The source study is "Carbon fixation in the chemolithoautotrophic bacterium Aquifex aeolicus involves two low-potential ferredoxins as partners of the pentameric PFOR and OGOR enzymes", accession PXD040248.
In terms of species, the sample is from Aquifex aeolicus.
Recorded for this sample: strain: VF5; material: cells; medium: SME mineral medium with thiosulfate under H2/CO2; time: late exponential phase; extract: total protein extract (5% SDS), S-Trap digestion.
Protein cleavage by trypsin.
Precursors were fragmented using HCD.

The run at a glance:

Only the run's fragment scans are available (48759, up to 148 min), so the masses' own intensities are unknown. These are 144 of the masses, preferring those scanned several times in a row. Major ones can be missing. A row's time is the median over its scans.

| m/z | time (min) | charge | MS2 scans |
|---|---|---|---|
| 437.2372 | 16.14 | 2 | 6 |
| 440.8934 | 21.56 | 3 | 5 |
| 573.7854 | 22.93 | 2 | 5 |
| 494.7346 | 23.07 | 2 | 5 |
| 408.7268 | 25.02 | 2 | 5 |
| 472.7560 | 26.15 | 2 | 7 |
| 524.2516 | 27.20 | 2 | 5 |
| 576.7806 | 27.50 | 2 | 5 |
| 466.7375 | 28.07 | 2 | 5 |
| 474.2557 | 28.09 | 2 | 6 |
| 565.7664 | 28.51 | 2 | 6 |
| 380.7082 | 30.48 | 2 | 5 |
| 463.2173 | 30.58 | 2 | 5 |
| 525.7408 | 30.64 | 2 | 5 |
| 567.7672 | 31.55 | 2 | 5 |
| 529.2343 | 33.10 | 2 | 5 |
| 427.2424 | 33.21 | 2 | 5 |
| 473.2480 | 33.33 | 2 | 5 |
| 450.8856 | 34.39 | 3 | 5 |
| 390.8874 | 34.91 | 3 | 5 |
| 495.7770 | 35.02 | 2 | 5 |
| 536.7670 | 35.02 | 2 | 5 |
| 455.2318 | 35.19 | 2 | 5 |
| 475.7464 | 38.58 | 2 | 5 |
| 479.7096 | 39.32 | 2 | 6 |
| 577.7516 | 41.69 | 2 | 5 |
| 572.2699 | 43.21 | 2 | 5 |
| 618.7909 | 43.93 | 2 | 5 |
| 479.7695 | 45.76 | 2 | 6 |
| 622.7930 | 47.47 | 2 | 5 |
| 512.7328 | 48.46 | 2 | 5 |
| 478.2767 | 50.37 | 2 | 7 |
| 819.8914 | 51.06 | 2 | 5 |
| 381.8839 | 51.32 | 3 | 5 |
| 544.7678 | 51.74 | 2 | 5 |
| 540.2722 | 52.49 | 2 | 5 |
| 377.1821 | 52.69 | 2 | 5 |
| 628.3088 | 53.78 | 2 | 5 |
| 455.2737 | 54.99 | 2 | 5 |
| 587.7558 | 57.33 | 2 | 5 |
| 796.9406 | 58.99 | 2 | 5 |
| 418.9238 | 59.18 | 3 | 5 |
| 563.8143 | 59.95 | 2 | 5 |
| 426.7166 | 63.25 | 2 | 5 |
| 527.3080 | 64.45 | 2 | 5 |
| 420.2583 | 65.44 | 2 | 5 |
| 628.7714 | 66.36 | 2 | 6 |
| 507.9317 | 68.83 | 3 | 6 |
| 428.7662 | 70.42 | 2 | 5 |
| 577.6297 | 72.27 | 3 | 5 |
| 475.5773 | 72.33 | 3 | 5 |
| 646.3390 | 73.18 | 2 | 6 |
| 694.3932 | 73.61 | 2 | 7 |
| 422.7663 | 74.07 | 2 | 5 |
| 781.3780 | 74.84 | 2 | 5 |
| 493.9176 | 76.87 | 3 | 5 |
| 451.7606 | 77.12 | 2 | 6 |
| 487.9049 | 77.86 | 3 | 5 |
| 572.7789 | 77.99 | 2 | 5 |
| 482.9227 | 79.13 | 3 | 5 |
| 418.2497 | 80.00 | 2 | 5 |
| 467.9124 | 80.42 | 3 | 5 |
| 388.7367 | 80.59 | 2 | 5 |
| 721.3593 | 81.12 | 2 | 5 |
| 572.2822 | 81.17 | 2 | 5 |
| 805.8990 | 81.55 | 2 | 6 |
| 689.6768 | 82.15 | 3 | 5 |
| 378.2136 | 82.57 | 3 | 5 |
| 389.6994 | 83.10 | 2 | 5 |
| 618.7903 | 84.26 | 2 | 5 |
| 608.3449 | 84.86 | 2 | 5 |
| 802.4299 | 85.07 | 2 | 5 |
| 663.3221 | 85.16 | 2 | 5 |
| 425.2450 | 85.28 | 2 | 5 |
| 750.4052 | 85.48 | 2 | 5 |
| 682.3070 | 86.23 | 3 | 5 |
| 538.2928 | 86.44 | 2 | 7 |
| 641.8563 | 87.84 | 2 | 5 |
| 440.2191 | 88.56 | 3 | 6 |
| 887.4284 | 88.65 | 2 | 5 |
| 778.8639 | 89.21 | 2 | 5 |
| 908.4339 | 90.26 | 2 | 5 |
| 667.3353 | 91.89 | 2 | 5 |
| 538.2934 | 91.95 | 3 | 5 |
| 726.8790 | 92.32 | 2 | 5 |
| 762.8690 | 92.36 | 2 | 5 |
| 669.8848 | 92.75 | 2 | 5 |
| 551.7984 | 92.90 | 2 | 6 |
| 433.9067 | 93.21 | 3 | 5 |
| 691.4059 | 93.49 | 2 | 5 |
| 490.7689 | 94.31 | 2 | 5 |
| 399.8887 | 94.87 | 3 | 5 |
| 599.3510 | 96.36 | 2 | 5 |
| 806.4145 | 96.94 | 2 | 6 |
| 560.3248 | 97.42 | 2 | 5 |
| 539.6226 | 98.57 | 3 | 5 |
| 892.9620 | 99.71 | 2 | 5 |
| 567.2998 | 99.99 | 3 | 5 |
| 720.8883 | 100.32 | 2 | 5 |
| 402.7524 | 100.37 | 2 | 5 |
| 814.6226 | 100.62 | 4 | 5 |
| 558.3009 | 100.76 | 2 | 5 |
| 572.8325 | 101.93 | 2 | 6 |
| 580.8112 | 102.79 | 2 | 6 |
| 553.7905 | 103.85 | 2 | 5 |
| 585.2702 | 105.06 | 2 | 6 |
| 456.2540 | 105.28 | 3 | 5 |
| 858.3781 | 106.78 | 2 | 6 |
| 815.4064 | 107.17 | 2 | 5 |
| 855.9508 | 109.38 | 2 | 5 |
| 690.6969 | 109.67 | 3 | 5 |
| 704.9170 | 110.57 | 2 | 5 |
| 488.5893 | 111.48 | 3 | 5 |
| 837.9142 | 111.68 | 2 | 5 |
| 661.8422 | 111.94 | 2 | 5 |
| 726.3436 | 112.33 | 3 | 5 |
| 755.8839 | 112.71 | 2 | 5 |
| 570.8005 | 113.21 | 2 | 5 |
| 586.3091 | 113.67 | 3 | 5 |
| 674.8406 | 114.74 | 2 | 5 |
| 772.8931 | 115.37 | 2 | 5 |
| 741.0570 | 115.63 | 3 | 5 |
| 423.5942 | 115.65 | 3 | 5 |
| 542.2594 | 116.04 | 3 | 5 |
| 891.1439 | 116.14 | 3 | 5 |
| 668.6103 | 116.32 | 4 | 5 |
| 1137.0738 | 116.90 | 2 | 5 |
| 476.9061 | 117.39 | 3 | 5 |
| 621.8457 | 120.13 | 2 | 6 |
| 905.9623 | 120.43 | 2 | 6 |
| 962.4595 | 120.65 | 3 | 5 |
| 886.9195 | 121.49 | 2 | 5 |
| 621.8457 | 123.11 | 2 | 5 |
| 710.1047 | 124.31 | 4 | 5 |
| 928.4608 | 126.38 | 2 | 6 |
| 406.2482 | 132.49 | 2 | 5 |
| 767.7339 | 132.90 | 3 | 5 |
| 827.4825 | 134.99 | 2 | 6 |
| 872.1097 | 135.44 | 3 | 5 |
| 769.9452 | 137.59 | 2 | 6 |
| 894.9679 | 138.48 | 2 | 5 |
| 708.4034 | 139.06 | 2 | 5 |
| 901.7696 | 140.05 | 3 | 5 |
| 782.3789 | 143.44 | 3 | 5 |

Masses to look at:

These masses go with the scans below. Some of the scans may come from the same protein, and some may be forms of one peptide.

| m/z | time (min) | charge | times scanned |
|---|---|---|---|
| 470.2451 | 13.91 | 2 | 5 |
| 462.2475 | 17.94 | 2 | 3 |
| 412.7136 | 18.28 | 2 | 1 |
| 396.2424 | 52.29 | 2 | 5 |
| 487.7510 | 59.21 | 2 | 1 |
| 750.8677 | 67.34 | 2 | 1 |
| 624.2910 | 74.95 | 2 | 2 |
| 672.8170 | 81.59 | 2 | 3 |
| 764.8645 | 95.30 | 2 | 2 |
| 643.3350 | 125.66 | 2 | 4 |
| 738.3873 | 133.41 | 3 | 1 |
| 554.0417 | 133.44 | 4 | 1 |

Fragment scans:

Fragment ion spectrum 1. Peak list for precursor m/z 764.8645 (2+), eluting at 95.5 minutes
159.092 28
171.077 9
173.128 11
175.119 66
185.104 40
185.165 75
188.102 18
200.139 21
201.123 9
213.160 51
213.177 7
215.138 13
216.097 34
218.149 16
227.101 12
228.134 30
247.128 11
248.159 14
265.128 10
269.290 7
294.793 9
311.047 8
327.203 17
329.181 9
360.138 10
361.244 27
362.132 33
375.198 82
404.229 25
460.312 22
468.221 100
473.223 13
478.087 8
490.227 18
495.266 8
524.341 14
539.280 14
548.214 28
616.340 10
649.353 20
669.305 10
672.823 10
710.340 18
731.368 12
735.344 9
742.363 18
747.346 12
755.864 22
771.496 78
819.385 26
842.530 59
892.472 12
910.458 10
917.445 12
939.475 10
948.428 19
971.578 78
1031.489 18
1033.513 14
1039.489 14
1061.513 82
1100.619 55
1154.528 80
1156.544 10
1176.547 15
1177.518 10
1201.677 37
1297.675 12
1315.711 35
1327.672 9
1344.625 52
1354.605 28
Peptide: [Formyl]-RPADIESLEDAER
Probability correct: 85%
Assigned peaks:
ion	m/z
y1	175.119
y3	375.198
y4	490.227
y7	819.385
y8	948.428
y9	1061.513
y10	1176.547
y12	1344.625
y12++	672.823
b1	185.104
b4	468.221
b6	710.340
b8	910.458
b10	1154.528
b12	1354.605
b2-NH3	265.128
b12-NH3++	669.305
parent-H2O++	755.864

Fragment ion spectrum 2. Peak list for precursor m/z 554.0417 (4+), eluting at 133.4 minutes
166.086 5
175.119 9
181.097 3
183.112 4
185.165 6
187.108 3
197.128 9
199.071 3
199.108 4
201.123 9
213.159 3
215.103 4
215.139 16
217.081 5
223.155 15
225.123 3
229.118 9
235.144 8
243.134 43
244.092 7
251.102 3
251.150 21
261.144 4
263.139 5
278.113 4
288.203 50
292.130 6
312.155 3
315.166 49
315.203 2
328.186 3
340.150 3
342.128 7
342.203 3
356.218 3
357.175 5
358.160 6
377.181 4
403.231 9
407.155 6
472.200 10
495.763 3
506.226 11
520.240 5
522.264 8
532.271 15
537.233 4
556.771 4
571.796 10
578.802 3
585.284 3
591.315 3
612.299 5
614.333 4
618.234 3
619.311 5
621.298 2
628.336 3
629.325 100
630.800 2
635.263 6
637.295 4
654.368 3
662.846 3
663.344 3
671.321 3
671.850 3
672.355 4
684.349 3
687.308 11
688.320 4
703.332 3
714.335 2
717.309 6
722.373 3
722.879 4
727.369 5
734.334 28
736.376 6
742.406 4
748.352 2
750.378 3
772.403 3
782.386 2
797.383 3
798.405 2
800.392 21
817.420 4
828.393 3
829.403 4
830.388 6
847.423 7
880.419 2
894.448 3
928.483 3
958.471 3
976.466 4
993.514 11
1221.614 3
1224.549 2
Peptide: HISYGEIKDVLSELPEDIR
Probability correct: 99%
Assigned peaks:
ion	m/z
y1	175.119
y2	288.203
y3	403.231
y4	532.271
y5	629.325
y5++	315.166
y6	742.406
b2	251.150
b6	687.308
b7	800.392
b8	928.483
b9++	522.264
b10++	571.796
b11++	628.336
b12++	671.850
b13++	736.376
y5-NH3	612.299
b7-H2O	782.386
b12-H2O++	662.846
b12-NH3++	663.344
b13-H2O++	727.369
a2	223.155
a7	772.403
internal-IS-H2O	183.112
internal-VL-CO	185.165
internal-DV-CO	187.108
internal-SE-H2O	199.071
internal-IS	201.123
internal-VL	213.159
internal-DV	215.103
internal-EI-CO	215.139
internal-SE	217.081
internal-EI-H2O	225.123
internal-DI	229.118
internal-EI	243.134
internal-SY	251.102
internal-DVL	328.186
internal-EDI-H2O	340.150
internal-PED	342.128
internal-EDI	358.160
b12++ 13C	672.355
Probably mixed in: VYNELDLEL [z=2] - y2 261.144, b2 263.139, b3 377.181, b4 506.226, b5 619.311, b6 734.334, b7 847.423, b8 976.466

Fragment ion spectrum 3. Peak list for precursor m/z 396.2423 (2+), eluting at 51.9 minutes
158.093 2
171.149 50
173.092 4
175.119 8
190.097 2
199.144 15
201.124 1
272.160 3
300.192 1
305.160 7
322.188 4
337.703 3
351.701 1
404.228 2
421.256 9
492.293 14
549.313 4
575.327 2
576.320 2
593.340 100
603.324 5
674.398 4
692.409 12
Peptide: VVTAVFR
Probability correct: 99%
Assigned peaks:
ion	m/z
y1	175.119
y2	322.188
y3	421.256
y4	492.293
y5	593.340
y6	692.409
b2	199.144
b3	300.192
y1-NH3	158.093
y2-NH3	305.160
y3-NH3	404.228
y5-H2O	575.327
y5-NH3	576.320
y6-H2O	674.398
y6-H2O++	337.703
a2	171.149
internal-TA	173.092
internal-VT	201.124
internal-VTA	272.160

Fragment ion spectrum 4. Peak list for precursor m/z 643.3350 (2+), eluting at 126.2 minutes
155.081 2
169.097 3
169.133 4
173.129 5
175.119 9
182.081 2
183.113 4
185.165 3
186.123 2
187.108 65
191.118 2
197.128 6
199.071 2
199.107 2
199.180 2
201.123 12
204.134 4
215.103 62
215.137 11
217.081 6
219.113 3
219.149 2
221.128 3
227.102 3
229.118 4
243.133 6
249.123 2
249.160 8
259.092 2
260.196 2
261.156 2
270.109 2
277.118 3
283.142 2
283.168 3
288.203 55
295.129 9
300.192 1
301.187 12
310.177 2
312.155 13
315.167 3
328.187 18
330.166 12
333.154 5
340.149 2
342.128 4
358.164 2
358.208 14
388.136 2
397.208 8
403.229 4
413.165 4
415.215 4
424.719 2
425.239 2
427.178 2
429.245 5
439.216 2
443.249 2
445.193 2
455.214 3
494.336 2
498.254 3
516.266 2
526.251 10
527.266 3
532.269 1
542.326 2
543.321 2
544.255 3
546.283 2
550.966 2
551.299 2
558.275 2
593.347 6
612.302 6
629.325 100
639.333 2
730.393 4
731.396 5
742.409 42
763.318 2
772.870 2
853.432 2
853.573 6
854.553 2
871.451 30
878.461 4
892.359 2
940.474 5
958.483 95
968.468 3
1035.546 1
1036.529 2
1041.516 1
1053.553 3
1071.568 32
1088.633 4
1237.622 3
Compared with scan 2, the neutral mass is about 927.48 Da lighter. Shared peaks include scan 2's y1, y2, y3, y4, y5, y5++ and y6.
Peptide: DVLSELPEDIR
Probability correct: 99%
Assigned peaks:
ion	m/z
y1	175.119
y2	288.203
y3	403.229
y4	532.269
y5	629.325
y5++	315.167
y6	742.409
y7	871.451
y8	958.483
y9	1071.568
b2	215.103
b3	328.187
b4	415.215
y5-NH3	612.302
y8-H2O	940.474
y9-H2O	1053.553
b3-H2O	310.177
b4-H2O	397.208
b5-H2O	526.251
b6-H2O	639.333
a2	187.108
a3	300.192
internal-LS-CO	173.129
internal-LS-H2O	183.113
internal-SE-H2O	199.071
internal-PE-CO	199.107
internal-LS	201.123
internal-SE	217.081
internal-PE	227.102
internal-DI	229.118
internal-EL	243.133
internal-LSE-H2O	312.155
internal-LSE	330.166
internal-PED	342.128
internal-LSEL	443.249
internal-LPED	455.214

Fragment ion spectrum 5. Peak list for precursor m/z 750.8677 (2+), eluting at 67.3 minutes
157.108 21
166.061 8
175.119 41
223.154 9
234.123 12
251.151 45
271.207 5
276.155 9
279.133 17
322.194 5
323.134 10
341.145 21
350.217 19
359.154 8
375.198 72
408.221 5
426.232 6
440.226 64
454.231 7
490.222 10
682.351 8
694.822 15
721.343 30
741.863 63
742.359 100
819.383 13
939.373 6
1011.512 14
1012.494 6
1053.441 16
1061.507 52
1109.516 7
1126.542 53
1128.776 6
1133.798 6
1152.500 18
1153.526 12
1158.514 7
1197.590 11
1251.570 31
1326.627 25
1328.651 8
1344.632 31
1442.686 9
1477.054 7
Relative to scan 1, the neutral mass is about 27.99 Da lighter. Recurring here: that scan's y1, y3, y4, y7, y9 and y12. Moved by the same mass: scan 1's b4 to 440.226, b6 to 682.351, b10 to 1126.542, b12 to 1326.627.
Peptide: RPADIESLEDAER
Probability correct: 99%
Assigned peaks:
ion	m/z
y1	175.119
y3	375.198
y4	490.222
y7	819.383
y9	1061.507
y12	1344.632
b4	440.226
b6	682.351
b9	1011.512
b10	1126.542
b11	1197.590
b12	1326.627
y1-H2O	157.108
y10-H2O	1158.514
b10-NH3	1109.516
parent-H2O++	741.863
parent-NH3++	742.359
Probably mixed in: LHVVNEEEFEEK [z=2] - b2 251.151, y2 276.155, b3 350.217, y8 1053.441, y9 1152.500, y10 1251.570

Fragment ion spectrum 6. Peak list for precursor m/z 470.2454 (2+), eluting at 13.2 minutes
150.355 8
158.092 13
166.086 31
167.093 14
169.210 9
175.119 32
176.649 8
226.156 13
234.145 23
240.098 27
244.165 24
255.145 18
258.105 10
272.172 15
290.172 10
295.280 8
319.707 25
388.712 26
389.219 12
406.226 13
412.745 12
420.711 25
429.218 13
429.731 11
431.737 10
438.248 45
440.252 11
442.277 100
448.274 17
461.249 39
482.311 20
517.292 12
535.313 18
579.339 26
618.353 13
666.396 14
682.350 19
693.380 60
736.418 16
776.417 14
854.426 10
Peptide: VM[Oxidation]NHPGLR
Probability correct: 99%
Assigned peaks:
ion	m/z
y1	175.119
y4	442.277
y5	579.339
y5++	290.172
y6	693.380
y7++	420.711
y1-NH3	158.092
y7-CH4SO	776.417
y7-CH4SO++	388.712
parent-CH4SO++	438.248

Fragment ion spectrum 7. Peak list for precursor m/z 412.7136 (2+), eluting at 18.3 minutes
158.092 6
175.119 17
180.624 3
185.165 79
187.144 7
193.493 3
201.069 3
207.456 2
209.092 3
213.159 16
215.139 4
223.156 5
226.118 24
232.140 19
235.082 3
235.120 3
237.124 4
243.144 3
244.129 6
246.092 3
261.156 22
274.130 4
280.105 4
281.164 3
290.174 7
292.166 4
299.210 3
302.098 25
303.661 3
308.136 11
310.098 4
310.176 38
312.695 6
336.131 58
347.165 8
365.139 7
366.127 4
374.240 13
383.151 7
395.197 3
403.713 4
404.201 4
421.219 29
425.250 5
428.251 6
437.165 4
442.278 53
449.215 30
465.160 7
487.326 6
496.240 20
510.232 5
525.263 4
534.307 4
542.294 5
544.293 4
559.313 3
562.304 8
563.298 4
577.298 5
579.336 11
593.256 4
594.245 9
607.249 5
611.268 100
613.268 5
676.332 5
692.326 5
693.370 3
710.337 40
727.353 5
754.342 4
Relative to scan 6, the neutral mass is about 115.06 Da lighter. Recurring here: scan 6's y1, y4, y5, y5++ and y6.
Peptide: MNHPGLR
Probability correct: 85%
Assigned peaks:
ion	m/z
y1	175.119
y4	442.278
y5	579.336
y5++	290.174
y6	693.370
b2	246.092
b3	383.151
y1-NH3	158.092
y4-NH3	425.250
y5-NH3	562.304
b3-H2O	365.139
b3-NH3	366.127
parent-H2O++	403.713
parent-NH3++	404.201

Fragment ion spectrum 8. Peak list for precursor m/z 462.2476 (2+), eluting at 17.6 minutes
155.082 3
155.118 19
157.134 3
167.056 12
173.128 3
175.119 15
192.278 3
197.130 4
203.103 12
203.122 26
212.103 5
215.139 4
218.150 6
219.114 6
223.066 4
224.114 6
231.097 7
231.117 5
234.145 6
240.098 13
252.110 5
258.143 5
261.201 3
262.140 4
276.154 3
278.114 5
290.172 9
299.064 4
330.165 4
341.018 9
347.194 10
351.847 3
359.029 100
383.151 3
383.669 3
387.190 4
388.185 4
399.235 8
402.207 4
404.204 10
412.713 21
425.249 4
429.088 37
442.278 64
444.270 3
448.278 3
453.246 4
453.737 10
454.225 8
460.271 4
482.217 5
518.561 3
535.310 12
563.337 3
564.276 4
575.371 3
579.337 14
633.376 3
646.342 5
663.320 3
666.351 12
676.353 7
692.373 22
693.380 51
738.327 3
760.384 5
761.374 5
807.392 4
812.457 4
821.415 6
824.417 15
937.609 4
Relative to scan 6, this peptide measures about 16.00 Da lighter. Recurring here: that scan's y1, y4, y5, y5++ and y6. Moved by the same mass, divided by the ion's charge: scan 6's y7++ to 412.713.
Peptide: VMNHPGLR
Probability correct: 99%
Assigned peaks:
ion	m/z
y1	175.119
y4	442.278
y5	579.337
y5++	290.172
y6	693.380
y6++	347.194
y7	824.417
y7++	412.713
b2	231.117
b4	482.217
y4-NH3	425.249
y6-NH3	676.353
y7-NH3	807.392
y7-NH3++	404.204
a2	203.122
a4	454.225
parent-H2O++	453.246
parent-NH3++	453.737
internal-MNH	383.151

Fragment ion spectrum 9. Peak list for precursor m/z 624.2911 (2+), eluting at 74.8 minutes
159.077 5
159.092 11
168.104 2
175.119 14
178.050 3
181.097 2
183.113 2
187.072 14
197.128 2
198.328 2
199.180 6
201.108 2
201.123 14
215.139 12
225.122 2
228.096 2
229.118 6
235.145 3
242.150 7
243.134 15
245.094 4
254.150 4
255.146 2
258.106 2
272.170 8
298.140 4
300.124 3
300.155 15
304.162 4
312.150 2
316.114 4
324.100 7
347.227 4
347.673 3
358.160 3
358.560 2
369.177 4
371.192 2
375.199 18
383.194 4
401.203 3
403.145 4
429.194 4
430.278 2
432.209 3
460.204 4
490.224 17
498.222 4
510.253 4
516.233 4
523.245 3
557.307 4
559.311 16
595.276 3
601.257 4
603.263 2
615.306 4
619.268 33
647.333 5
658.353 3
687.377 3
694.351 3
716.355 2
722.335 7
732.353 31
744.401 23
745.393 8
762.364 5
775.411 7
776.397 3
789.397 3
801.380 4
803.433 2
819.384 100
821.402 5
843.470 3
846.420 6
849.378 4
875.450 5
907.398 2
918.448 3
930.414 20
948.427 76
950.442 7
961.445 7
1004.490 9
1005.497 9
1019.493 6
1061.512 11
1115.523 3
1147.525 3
Relative to scan 5, this peptide measures about 253.15 Da lighter. Shared peaks include scan 5's y1, y3, y4, y7 and y9. Shifted by that mass: that scan's b4 to 187.072 (b2 here), b6 to 429.194 (b4 here).
Peptide: ADIESLEDAER
Probability correct: 99%
Assigned peaks:
ion	m/z
y1	175.119
y2	304.162
y3	375.199
y4	490.224
y5	619.268
y6	732.353
y7	819.384
y8	948.427
y9	1061.512
b2	187.072
b3	300.155
b4	429.194
b5	516.233
y5-H2O	601.257
y7-H2O	801.380
y8-H2O	930.414
b5-H2O	498.222
a2	159.077
a4	401.203
internal-SL-H2O	183.113
internal-SL	201.123
internal-IE-CO	215.139
internal-IE-H2O	225.122
internal-DI	229.118
internal-IE	243.134
internal-EDA	316.114
internal-DIE	358.160

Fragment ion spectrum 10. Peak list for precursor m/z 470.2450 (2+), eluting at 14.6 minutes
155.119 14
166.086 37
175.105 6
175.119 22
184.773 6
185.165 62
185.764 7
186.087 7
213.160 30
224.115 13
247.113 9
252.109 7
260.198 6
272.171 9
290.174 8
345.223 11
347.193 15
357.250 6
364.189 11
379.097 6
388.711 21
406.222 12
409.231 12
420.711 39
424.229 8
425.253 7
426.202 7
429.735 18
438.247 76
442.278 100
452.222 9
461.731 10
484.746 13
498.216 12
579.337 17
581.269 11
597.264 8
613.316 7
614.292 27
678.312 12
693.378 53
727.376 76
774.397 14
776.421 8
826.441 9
The same precursor as scan 6. Recurring here: that scan's y1, y4, y5, y5++, y6 and y7++.
Peptide: VM[Oxidation]NHPGLR
Probability correct: 99%
Assigned peaks:
ion	m/z
y1	175.119
y3	345.223
y4	442.278
y5	579.337
y5++	290.174
y6	693.378
y6++	347.193
y7++	420.711
b2	247.113
b4	498.216
y4-NH3	425.253
y7-CH4SO	776.421
y7-CH4SO++	388.711
parent-CH4SO++	438.247
parent-NH3++	461.731

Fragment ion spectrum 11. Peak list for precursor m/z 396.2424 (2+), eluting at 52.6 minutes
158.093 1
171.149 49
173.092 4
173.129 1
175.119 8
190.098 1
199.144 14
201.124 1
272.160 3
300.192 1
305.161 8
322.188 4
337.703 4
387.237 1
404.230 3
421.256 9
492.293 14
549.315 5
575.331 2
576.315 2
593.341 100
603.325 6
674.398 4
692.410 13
The same precursor as scan 3. Shared peaks include that scan's b2, b3, y1, y2, y3, y4, y5 and y6.
Peptide: VVTAVFR
Probability correct: 99%
Assigned peaks:
ion	m/z
y1	175.119
y2	322.188
y3	421.256
y4	492.293
y5	593.341
y6	692.410
b2	199.144
b3	300.192
y1-NH3	158.093
y2-NH3	305.161
y3-NH3	404.230
y5-H2O	575.331
y5-NH3	576.315
y6-H2O	674.398
y6-H2O++	337.703
a2	171.149
parent-H2O++	387.237
internal-TA	173.092
internal-VT-CO	173.129
internal-VT	201.124
internal-VTA	272.160

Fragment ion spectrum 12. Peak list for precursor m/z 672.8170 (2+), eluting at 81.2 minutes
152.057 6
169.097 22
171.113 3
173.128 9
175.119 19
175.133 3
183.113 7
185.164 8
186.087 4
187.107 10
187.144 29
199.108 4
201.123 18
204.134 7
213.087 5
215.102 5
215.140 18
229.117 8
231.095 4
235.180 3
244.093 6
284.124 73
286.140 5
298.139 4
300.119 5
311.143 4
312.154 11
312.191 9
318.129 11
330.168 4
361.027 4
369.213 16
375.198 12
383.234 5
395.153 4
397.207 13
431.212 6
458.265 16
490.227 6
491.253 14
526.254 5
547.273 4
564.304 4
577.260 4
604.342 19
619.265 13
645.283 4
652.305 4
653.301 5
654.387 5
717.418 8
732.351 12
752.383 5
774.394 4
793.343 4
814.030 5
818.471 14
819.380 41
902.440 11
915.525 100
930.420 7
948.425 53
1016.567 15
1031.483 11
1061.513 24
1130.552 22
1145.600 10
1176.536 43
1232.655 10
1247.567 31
Relative to scan 9, this peptide measures about 97.05 Da heavier. Shared peaks include scan 9's y1, y3, y4, y5, y6, y7, y8 and y9. Shifted by that mass: that scan's b2 to 284.124 (b3 here), b3 to 397.207 (b4 here), b4 to 526.254 (b5 here).
Peptide: PADIESLEDAER
Probability correct: 99%
Assigned peaks:
ion	m/z
y1	175.119
y3	375.198
y4	490.227
y5	619.265
y6	732.351
y7	819.380
y8	948.425
y9	1061.513
y10	1176.536
y11	1247.567
b2	169.097
b3	284.124
b4	397.207
b5	526.254
y8-H2O	930.420
a4	369.213
internal-SL-CO	173.128
internal-SL-H2O	183.113
internal-SL	201.123
internal-DI	229.117
internal-IES-H2O	312.154
internal-IES	330.168

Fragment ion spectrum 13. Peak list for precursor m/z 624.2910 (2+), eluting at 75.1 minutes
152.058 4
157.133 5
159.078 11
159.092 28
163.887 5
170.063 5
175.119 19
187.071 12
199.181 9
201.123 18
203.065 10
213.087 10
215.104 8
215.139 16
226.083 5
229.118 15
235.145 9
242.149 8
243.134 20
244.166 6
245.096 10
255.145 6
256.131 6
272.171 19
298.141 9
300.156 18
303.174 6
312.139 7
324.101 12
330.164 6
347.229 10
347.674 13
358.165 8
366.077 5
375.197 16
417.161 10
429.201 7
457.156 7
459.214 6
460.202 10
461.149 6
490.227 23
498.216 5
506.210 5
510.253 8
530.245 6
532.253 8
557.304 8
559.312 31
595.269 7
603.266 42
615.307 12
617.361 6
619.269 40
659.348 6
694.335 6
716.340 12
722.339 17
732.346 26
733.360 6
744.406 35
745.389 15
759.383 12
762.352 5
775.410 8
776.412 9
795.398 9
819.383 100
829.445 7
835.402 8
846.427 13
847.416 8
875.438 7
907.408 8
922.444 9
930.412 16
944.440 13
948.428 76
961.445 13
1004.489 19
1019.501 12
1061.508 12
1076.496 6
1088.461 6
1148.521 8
The same precursor as scan 9 and at about the same time. Recurring here: scan 9's y1, y3, y4, y5, y6, y7, y8 and y9.
Peptide: ADIESLEDAER
Probability correct: 99%
Assigned peaks:
ion	m/z
y1	175.119
y3	375.197
y4	490.227
y5	619.269
y6	732.346
y7	819.383
y8	948.428
y9	1061.508
b2	187.071
b3	300.156
b4	429.201
y6-NH3++	358.165
y8-H2O	930.412
b5-H2O	498.216
a2	159.078
internal-IES	330.164

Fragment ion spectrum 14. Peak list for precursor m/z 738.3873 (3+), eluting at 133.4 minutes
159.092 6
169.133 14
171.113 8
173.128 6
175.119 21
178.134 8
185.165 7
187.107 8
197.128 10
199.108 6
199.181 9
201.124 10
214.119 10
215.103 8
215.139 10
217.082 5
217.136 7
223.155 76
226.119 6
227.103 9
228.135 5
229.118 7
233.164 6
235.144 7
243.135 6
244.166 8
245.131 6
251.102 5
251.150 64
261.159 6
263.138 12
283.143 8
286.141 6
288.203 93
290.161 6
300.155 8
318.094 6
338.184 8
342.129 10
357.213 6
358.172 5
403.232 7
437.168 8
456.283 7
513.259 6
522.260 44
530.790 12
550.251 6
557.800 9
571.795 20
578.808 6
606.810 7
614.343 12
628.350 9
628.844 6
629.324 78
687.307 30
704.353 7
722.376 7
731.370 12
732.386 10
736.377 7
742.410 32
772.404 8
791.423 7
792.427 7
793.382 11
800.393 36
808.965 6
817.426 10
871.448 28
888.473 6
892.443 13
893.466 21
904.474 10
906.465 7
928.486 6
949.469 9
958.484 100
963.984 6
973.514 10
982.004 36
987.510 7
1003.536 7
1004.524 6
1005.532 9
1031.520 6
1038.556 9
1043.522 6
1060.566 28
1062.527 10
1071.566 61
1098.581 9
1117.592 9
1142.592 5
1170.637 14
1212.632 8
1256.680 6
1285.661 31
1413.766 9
The same neutral mass as scan 2, at another charge and at about the same time. Recurring here: that scan's b9++, b10++, b13++, y1, y2, y3, y5 and y6.
Peptide: HISYGEIKDVLSELPEDIR
Probability correct: 99%
Assigned peaks:
ion	m/z
y1	175.119
y2	288.203
y3	403.232
y5	629.324
y6	742.410
y7	871.448
y8	958.484
y9	1071.566
y10	1170.637
y11	1285.661
y12	1413.766
y17++	982.004
y18++	1038.556
b2	251.150
b3	338.184
b6	687.307
b7	800.393
b8	928.486
b9	1043.522
b9++	522.260
b10	1142.592
b10++	571.795
b13++	736.377
b9-H2O++	513.259
a2	223.155
a7	772.404
parent-H2O+++	732.386
internal-IS-CO	173.128
internal-DV-CO	187.107
internal-PE-CO	199.108
internal-IS	201.124
internal-DV	215.103
internal-EI-CO	215.139
internal-SE	217.082
internal-PE	227.103
internal-DI	229.118
internal-EI	243.135
internal-SY	251.102
internal-GEI	300.155
internal-PED	342.129
internal-IKD	357.213
internal-SYGE	437.168
internal-IKDV	456.283

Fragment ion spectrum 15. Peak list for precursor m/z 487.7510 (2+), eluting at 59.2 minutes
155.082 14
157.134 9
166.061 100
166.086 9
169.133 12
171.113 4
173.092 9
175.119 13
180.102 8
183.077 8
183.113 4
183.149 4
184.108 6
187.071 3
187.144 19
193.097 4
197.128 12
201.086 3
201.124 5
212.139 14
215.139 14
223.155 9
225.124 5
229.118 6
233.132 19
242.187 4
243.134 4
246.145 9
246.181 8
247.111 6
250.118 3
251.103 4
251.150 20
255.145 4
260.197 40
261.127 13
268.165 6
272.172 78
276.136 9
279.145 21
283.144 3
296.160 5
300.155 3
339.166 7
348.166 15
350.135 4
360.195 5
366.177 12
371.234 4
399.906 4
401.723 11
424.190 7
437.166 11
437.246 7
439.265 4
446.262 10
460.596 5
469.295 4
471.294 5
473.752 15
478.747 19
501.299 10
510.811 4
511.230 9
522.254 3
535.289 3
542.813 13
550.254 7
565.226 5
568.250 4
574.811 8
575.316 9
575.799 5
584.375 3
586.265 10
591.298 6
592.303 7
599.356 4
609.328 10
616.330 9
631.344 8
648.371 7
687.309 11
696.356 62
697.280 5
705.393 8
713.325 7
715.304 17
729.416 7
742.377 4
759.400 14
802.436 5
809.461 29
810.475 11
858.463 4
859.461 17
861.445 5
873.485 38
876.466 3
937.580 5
Peptide: [Formyl]-HISYGEIK
Probability correct: 90%
Assigned peaks:
ion	m/z
y2	260.197
y4	446.262
y5	609.328
y6	696.356
b1	166.061
b2	279.145
b3	366.177
b5	586.265
b6	715.304
y2-H2O	242.187
y5-NH3	592.303
y5-H2O++	296.160
b3-H2O	348.166
b4-H2O	511.230
b5-H2O	568.250
a2	251.150
a6	687.309
parent-H2O++	478.747
internal-GEI	300.155
internal-YGE	350.135
internal-SYGE	437.166

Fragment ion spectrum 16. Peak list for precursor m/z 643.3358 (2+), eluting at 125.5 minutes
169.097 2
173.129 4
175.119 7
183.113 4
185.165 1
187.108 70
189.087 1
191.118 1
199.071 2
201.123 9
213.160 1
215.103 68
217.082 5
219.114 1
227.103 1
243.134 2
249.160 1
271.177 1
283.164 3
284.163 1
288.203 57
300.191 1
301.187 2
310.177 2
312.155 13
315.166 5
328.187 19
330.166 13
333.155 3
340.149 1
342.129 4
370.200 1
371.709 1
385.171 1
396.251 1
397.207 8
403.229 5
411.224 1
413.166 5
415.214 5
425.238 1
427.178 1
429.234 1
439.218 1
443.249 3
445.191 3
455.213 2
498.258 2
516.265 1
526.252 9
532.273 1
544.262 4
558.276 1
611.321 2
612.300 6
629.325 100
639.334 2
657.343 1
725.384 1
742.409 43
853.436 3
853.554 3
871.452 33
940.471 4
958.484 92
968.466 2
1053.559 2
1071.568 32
The same precursor as scan 4. The peaks in common include that scan's y3, y4, y5, y5++, y6, y7, y8 and y9.
Peptide: DVLSELPEDIR
Probability correct: 99%
Assigned peaks:
ion	m/z
y1	175.119
y2	288.203
y3	403.229
y4	532.273
y5	629.325
y5++	315.166
y6	742.409
y6++	371.709
y7	871.452
y8	958.484
y9	1071.568
b2	215.103
b3	328.187
b4	415.214
b5	544.262
b6	657.343
y2-NH3	271.177
y5-H2O	611.321
y5-NH3	612.300
y6-NH3	725.384
y7-H2O	853.436
y8-H2O	940.471
y9-H2O	1053.559
b3-H2O	310.177
b4-H2O	397.207
b5-H2O	526.252
b6-H2O	639.334
a2	187.108
a3	300.191
a5	516.265
internal-LS-CO	173.129
internal-LS-H2O	183.113
internal-VL-CO	185.165
internal-SE-CO	189.087
internal-SE-H2O	199.071
internal-LS	201.123
internal-VL	213.160
internal-SE	217.082
internal-PE	227.103
internal-EL	243.134
internal-LSE-H2O	312.155
internal-LSE	330.166
internal-PED	342.129
internal-VLSE	429.234
internal-LSEL	443.249
internal-LPED	455.213

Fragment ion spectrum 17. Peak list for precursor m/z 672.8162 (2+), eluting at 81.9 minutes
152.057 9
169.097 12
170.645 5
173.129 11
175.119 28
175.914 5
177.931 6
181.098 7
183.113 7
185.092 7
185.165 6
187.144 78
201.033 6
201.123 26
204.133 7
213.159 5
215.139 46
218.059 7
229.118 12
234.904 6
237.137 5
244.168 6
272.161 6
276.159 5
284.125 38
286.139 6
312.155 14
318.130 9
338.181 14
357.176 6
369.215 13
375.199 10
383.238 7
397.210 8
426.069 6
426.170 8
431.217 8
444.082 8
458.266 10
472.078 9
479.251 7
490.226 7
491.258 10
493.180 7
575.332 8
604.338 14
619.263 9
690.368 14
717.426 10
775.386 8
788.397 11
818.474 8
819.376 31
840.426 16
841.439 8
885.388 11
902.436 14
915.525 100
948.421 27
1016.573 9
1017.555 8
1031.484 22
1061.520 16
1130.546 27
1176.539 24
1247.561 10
The same precursor as scan 12. Recurring here: that scan's y3, y4, y5, y7, y8, y9, y10 and y11.
Peptide: PADIESLEDAER
Probability correct: 99%
Assigned peaks:
ion	m/z
y1	175.119
y3	375.199
y4	490.226
y5	619.263
y7	819.376
y8	948.421
y9	1061.520
y10	1176.539
y11	1247.561
b2	169.097
b3	284.125
b4	397.210
a4	369.215

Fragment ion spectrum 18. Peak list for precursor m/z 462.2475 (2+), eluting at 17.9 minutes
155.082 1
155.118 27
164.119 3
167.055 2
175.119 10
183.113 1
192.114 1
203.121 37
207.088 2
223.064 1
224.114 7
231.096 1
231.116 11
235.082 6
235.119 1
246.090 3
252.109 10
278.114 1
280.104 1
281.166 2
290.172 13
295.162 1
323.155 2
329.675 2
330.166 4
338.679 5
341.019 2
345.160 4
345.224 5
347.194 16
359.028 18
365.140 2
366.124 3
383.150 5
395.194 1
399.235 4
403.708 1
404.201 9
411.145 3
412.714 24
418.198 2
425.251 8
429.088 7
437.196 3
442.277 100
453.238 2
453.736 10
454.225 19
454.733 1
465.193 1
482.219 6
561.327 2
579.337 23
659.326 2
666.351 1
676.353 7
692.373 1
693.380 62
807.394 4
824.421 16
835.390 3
Same precursor as scan 8 and at about the same time. Recurring here: scan 8's y1, y4, y5, y5++, y6, y6++, y7 and y7++.
Peptide: VMNHPGLR
Probability correct: 99%
Assigned peaks:
ion	m/z
y1	175.119
y3	345.224
y4	442.277
y5	579.337
y5++	290.172
y6	693.380
y6++	347.194
y7	824.421
y7++	412.714
b2	231.116
b3	345.160
b4	482.219
y4-NH3	425.251
y6-NH3	676.353
y6-NH3++	338.679
y7-NH3	807.394
y7-NH3++	404.201
b4-NH3	465.193
a2	203.121
a4	454.225
parent-H2O++	453.238
parent-NH3++	453.736
internal-PG	155.082
internal-NH-CO	224.114
internal-HP	235.119
internal-MN	246.090
internal-NH	252.109
internal-MNH	383.150

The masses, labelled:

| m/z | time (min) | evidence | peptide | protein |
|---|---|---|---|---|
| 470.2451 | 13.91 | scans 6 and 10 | VM[Oxidation]NHPGLR | DUF2267 domain-containing protein (O67038) |
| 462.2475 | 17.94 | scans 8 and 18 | VMNHPGLR | DUF2267 domain-containing protein (O67038) |
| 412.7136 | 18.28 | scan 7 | MNHPGLR | DUF2267 domain-containing protein (O67038) |
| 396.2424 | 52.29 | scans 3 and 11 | VVTAVFR | DUF2267 domain-containing protein (O67038) |
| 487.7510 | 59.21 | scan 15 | [Formyl]-HISYGEIK | DUF2267 domain-containing protein (O67038) |
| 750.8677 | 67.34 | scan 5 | RPADIESLEDAER | DUF2267 domain-containing protein (O67038) |
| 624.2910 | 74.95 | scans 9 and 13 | ADIESLEDAER | DUF2267 domain-containing protein (O67038) |
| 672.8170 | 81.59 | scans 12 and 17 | PADIESLEDAER | DUF2267 domain-containing protein (O67038) |
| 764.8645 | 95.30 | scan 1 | [Formyl]-RPADIESLEDAER | DUF2267 domain-containing protein (O67038) |
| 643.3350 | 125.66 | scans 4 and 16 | DVLSELPEDIR | DUF2267 domain-containing protein (O67038) |
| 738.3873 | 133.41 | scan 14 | HISYGEIKDVLSELPEDIR | DUF2267 domain-containing protein (O67038) |
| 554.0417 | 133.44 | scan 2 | HISYGEIKDVLSELPEDIR | DUF2267 domain-containing protein (O67038) |

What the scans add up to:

- Scans 1, 2, 3, 4, 5, 6, 7, 8, 9, 10, 11, 12, 13, 14, 15, 16, 17 and 18: 9 peptides of DUF2267 domain-containing protein (aq_888, O67038). These scans cover residues 92-119 and 124-142 of its 148 residues.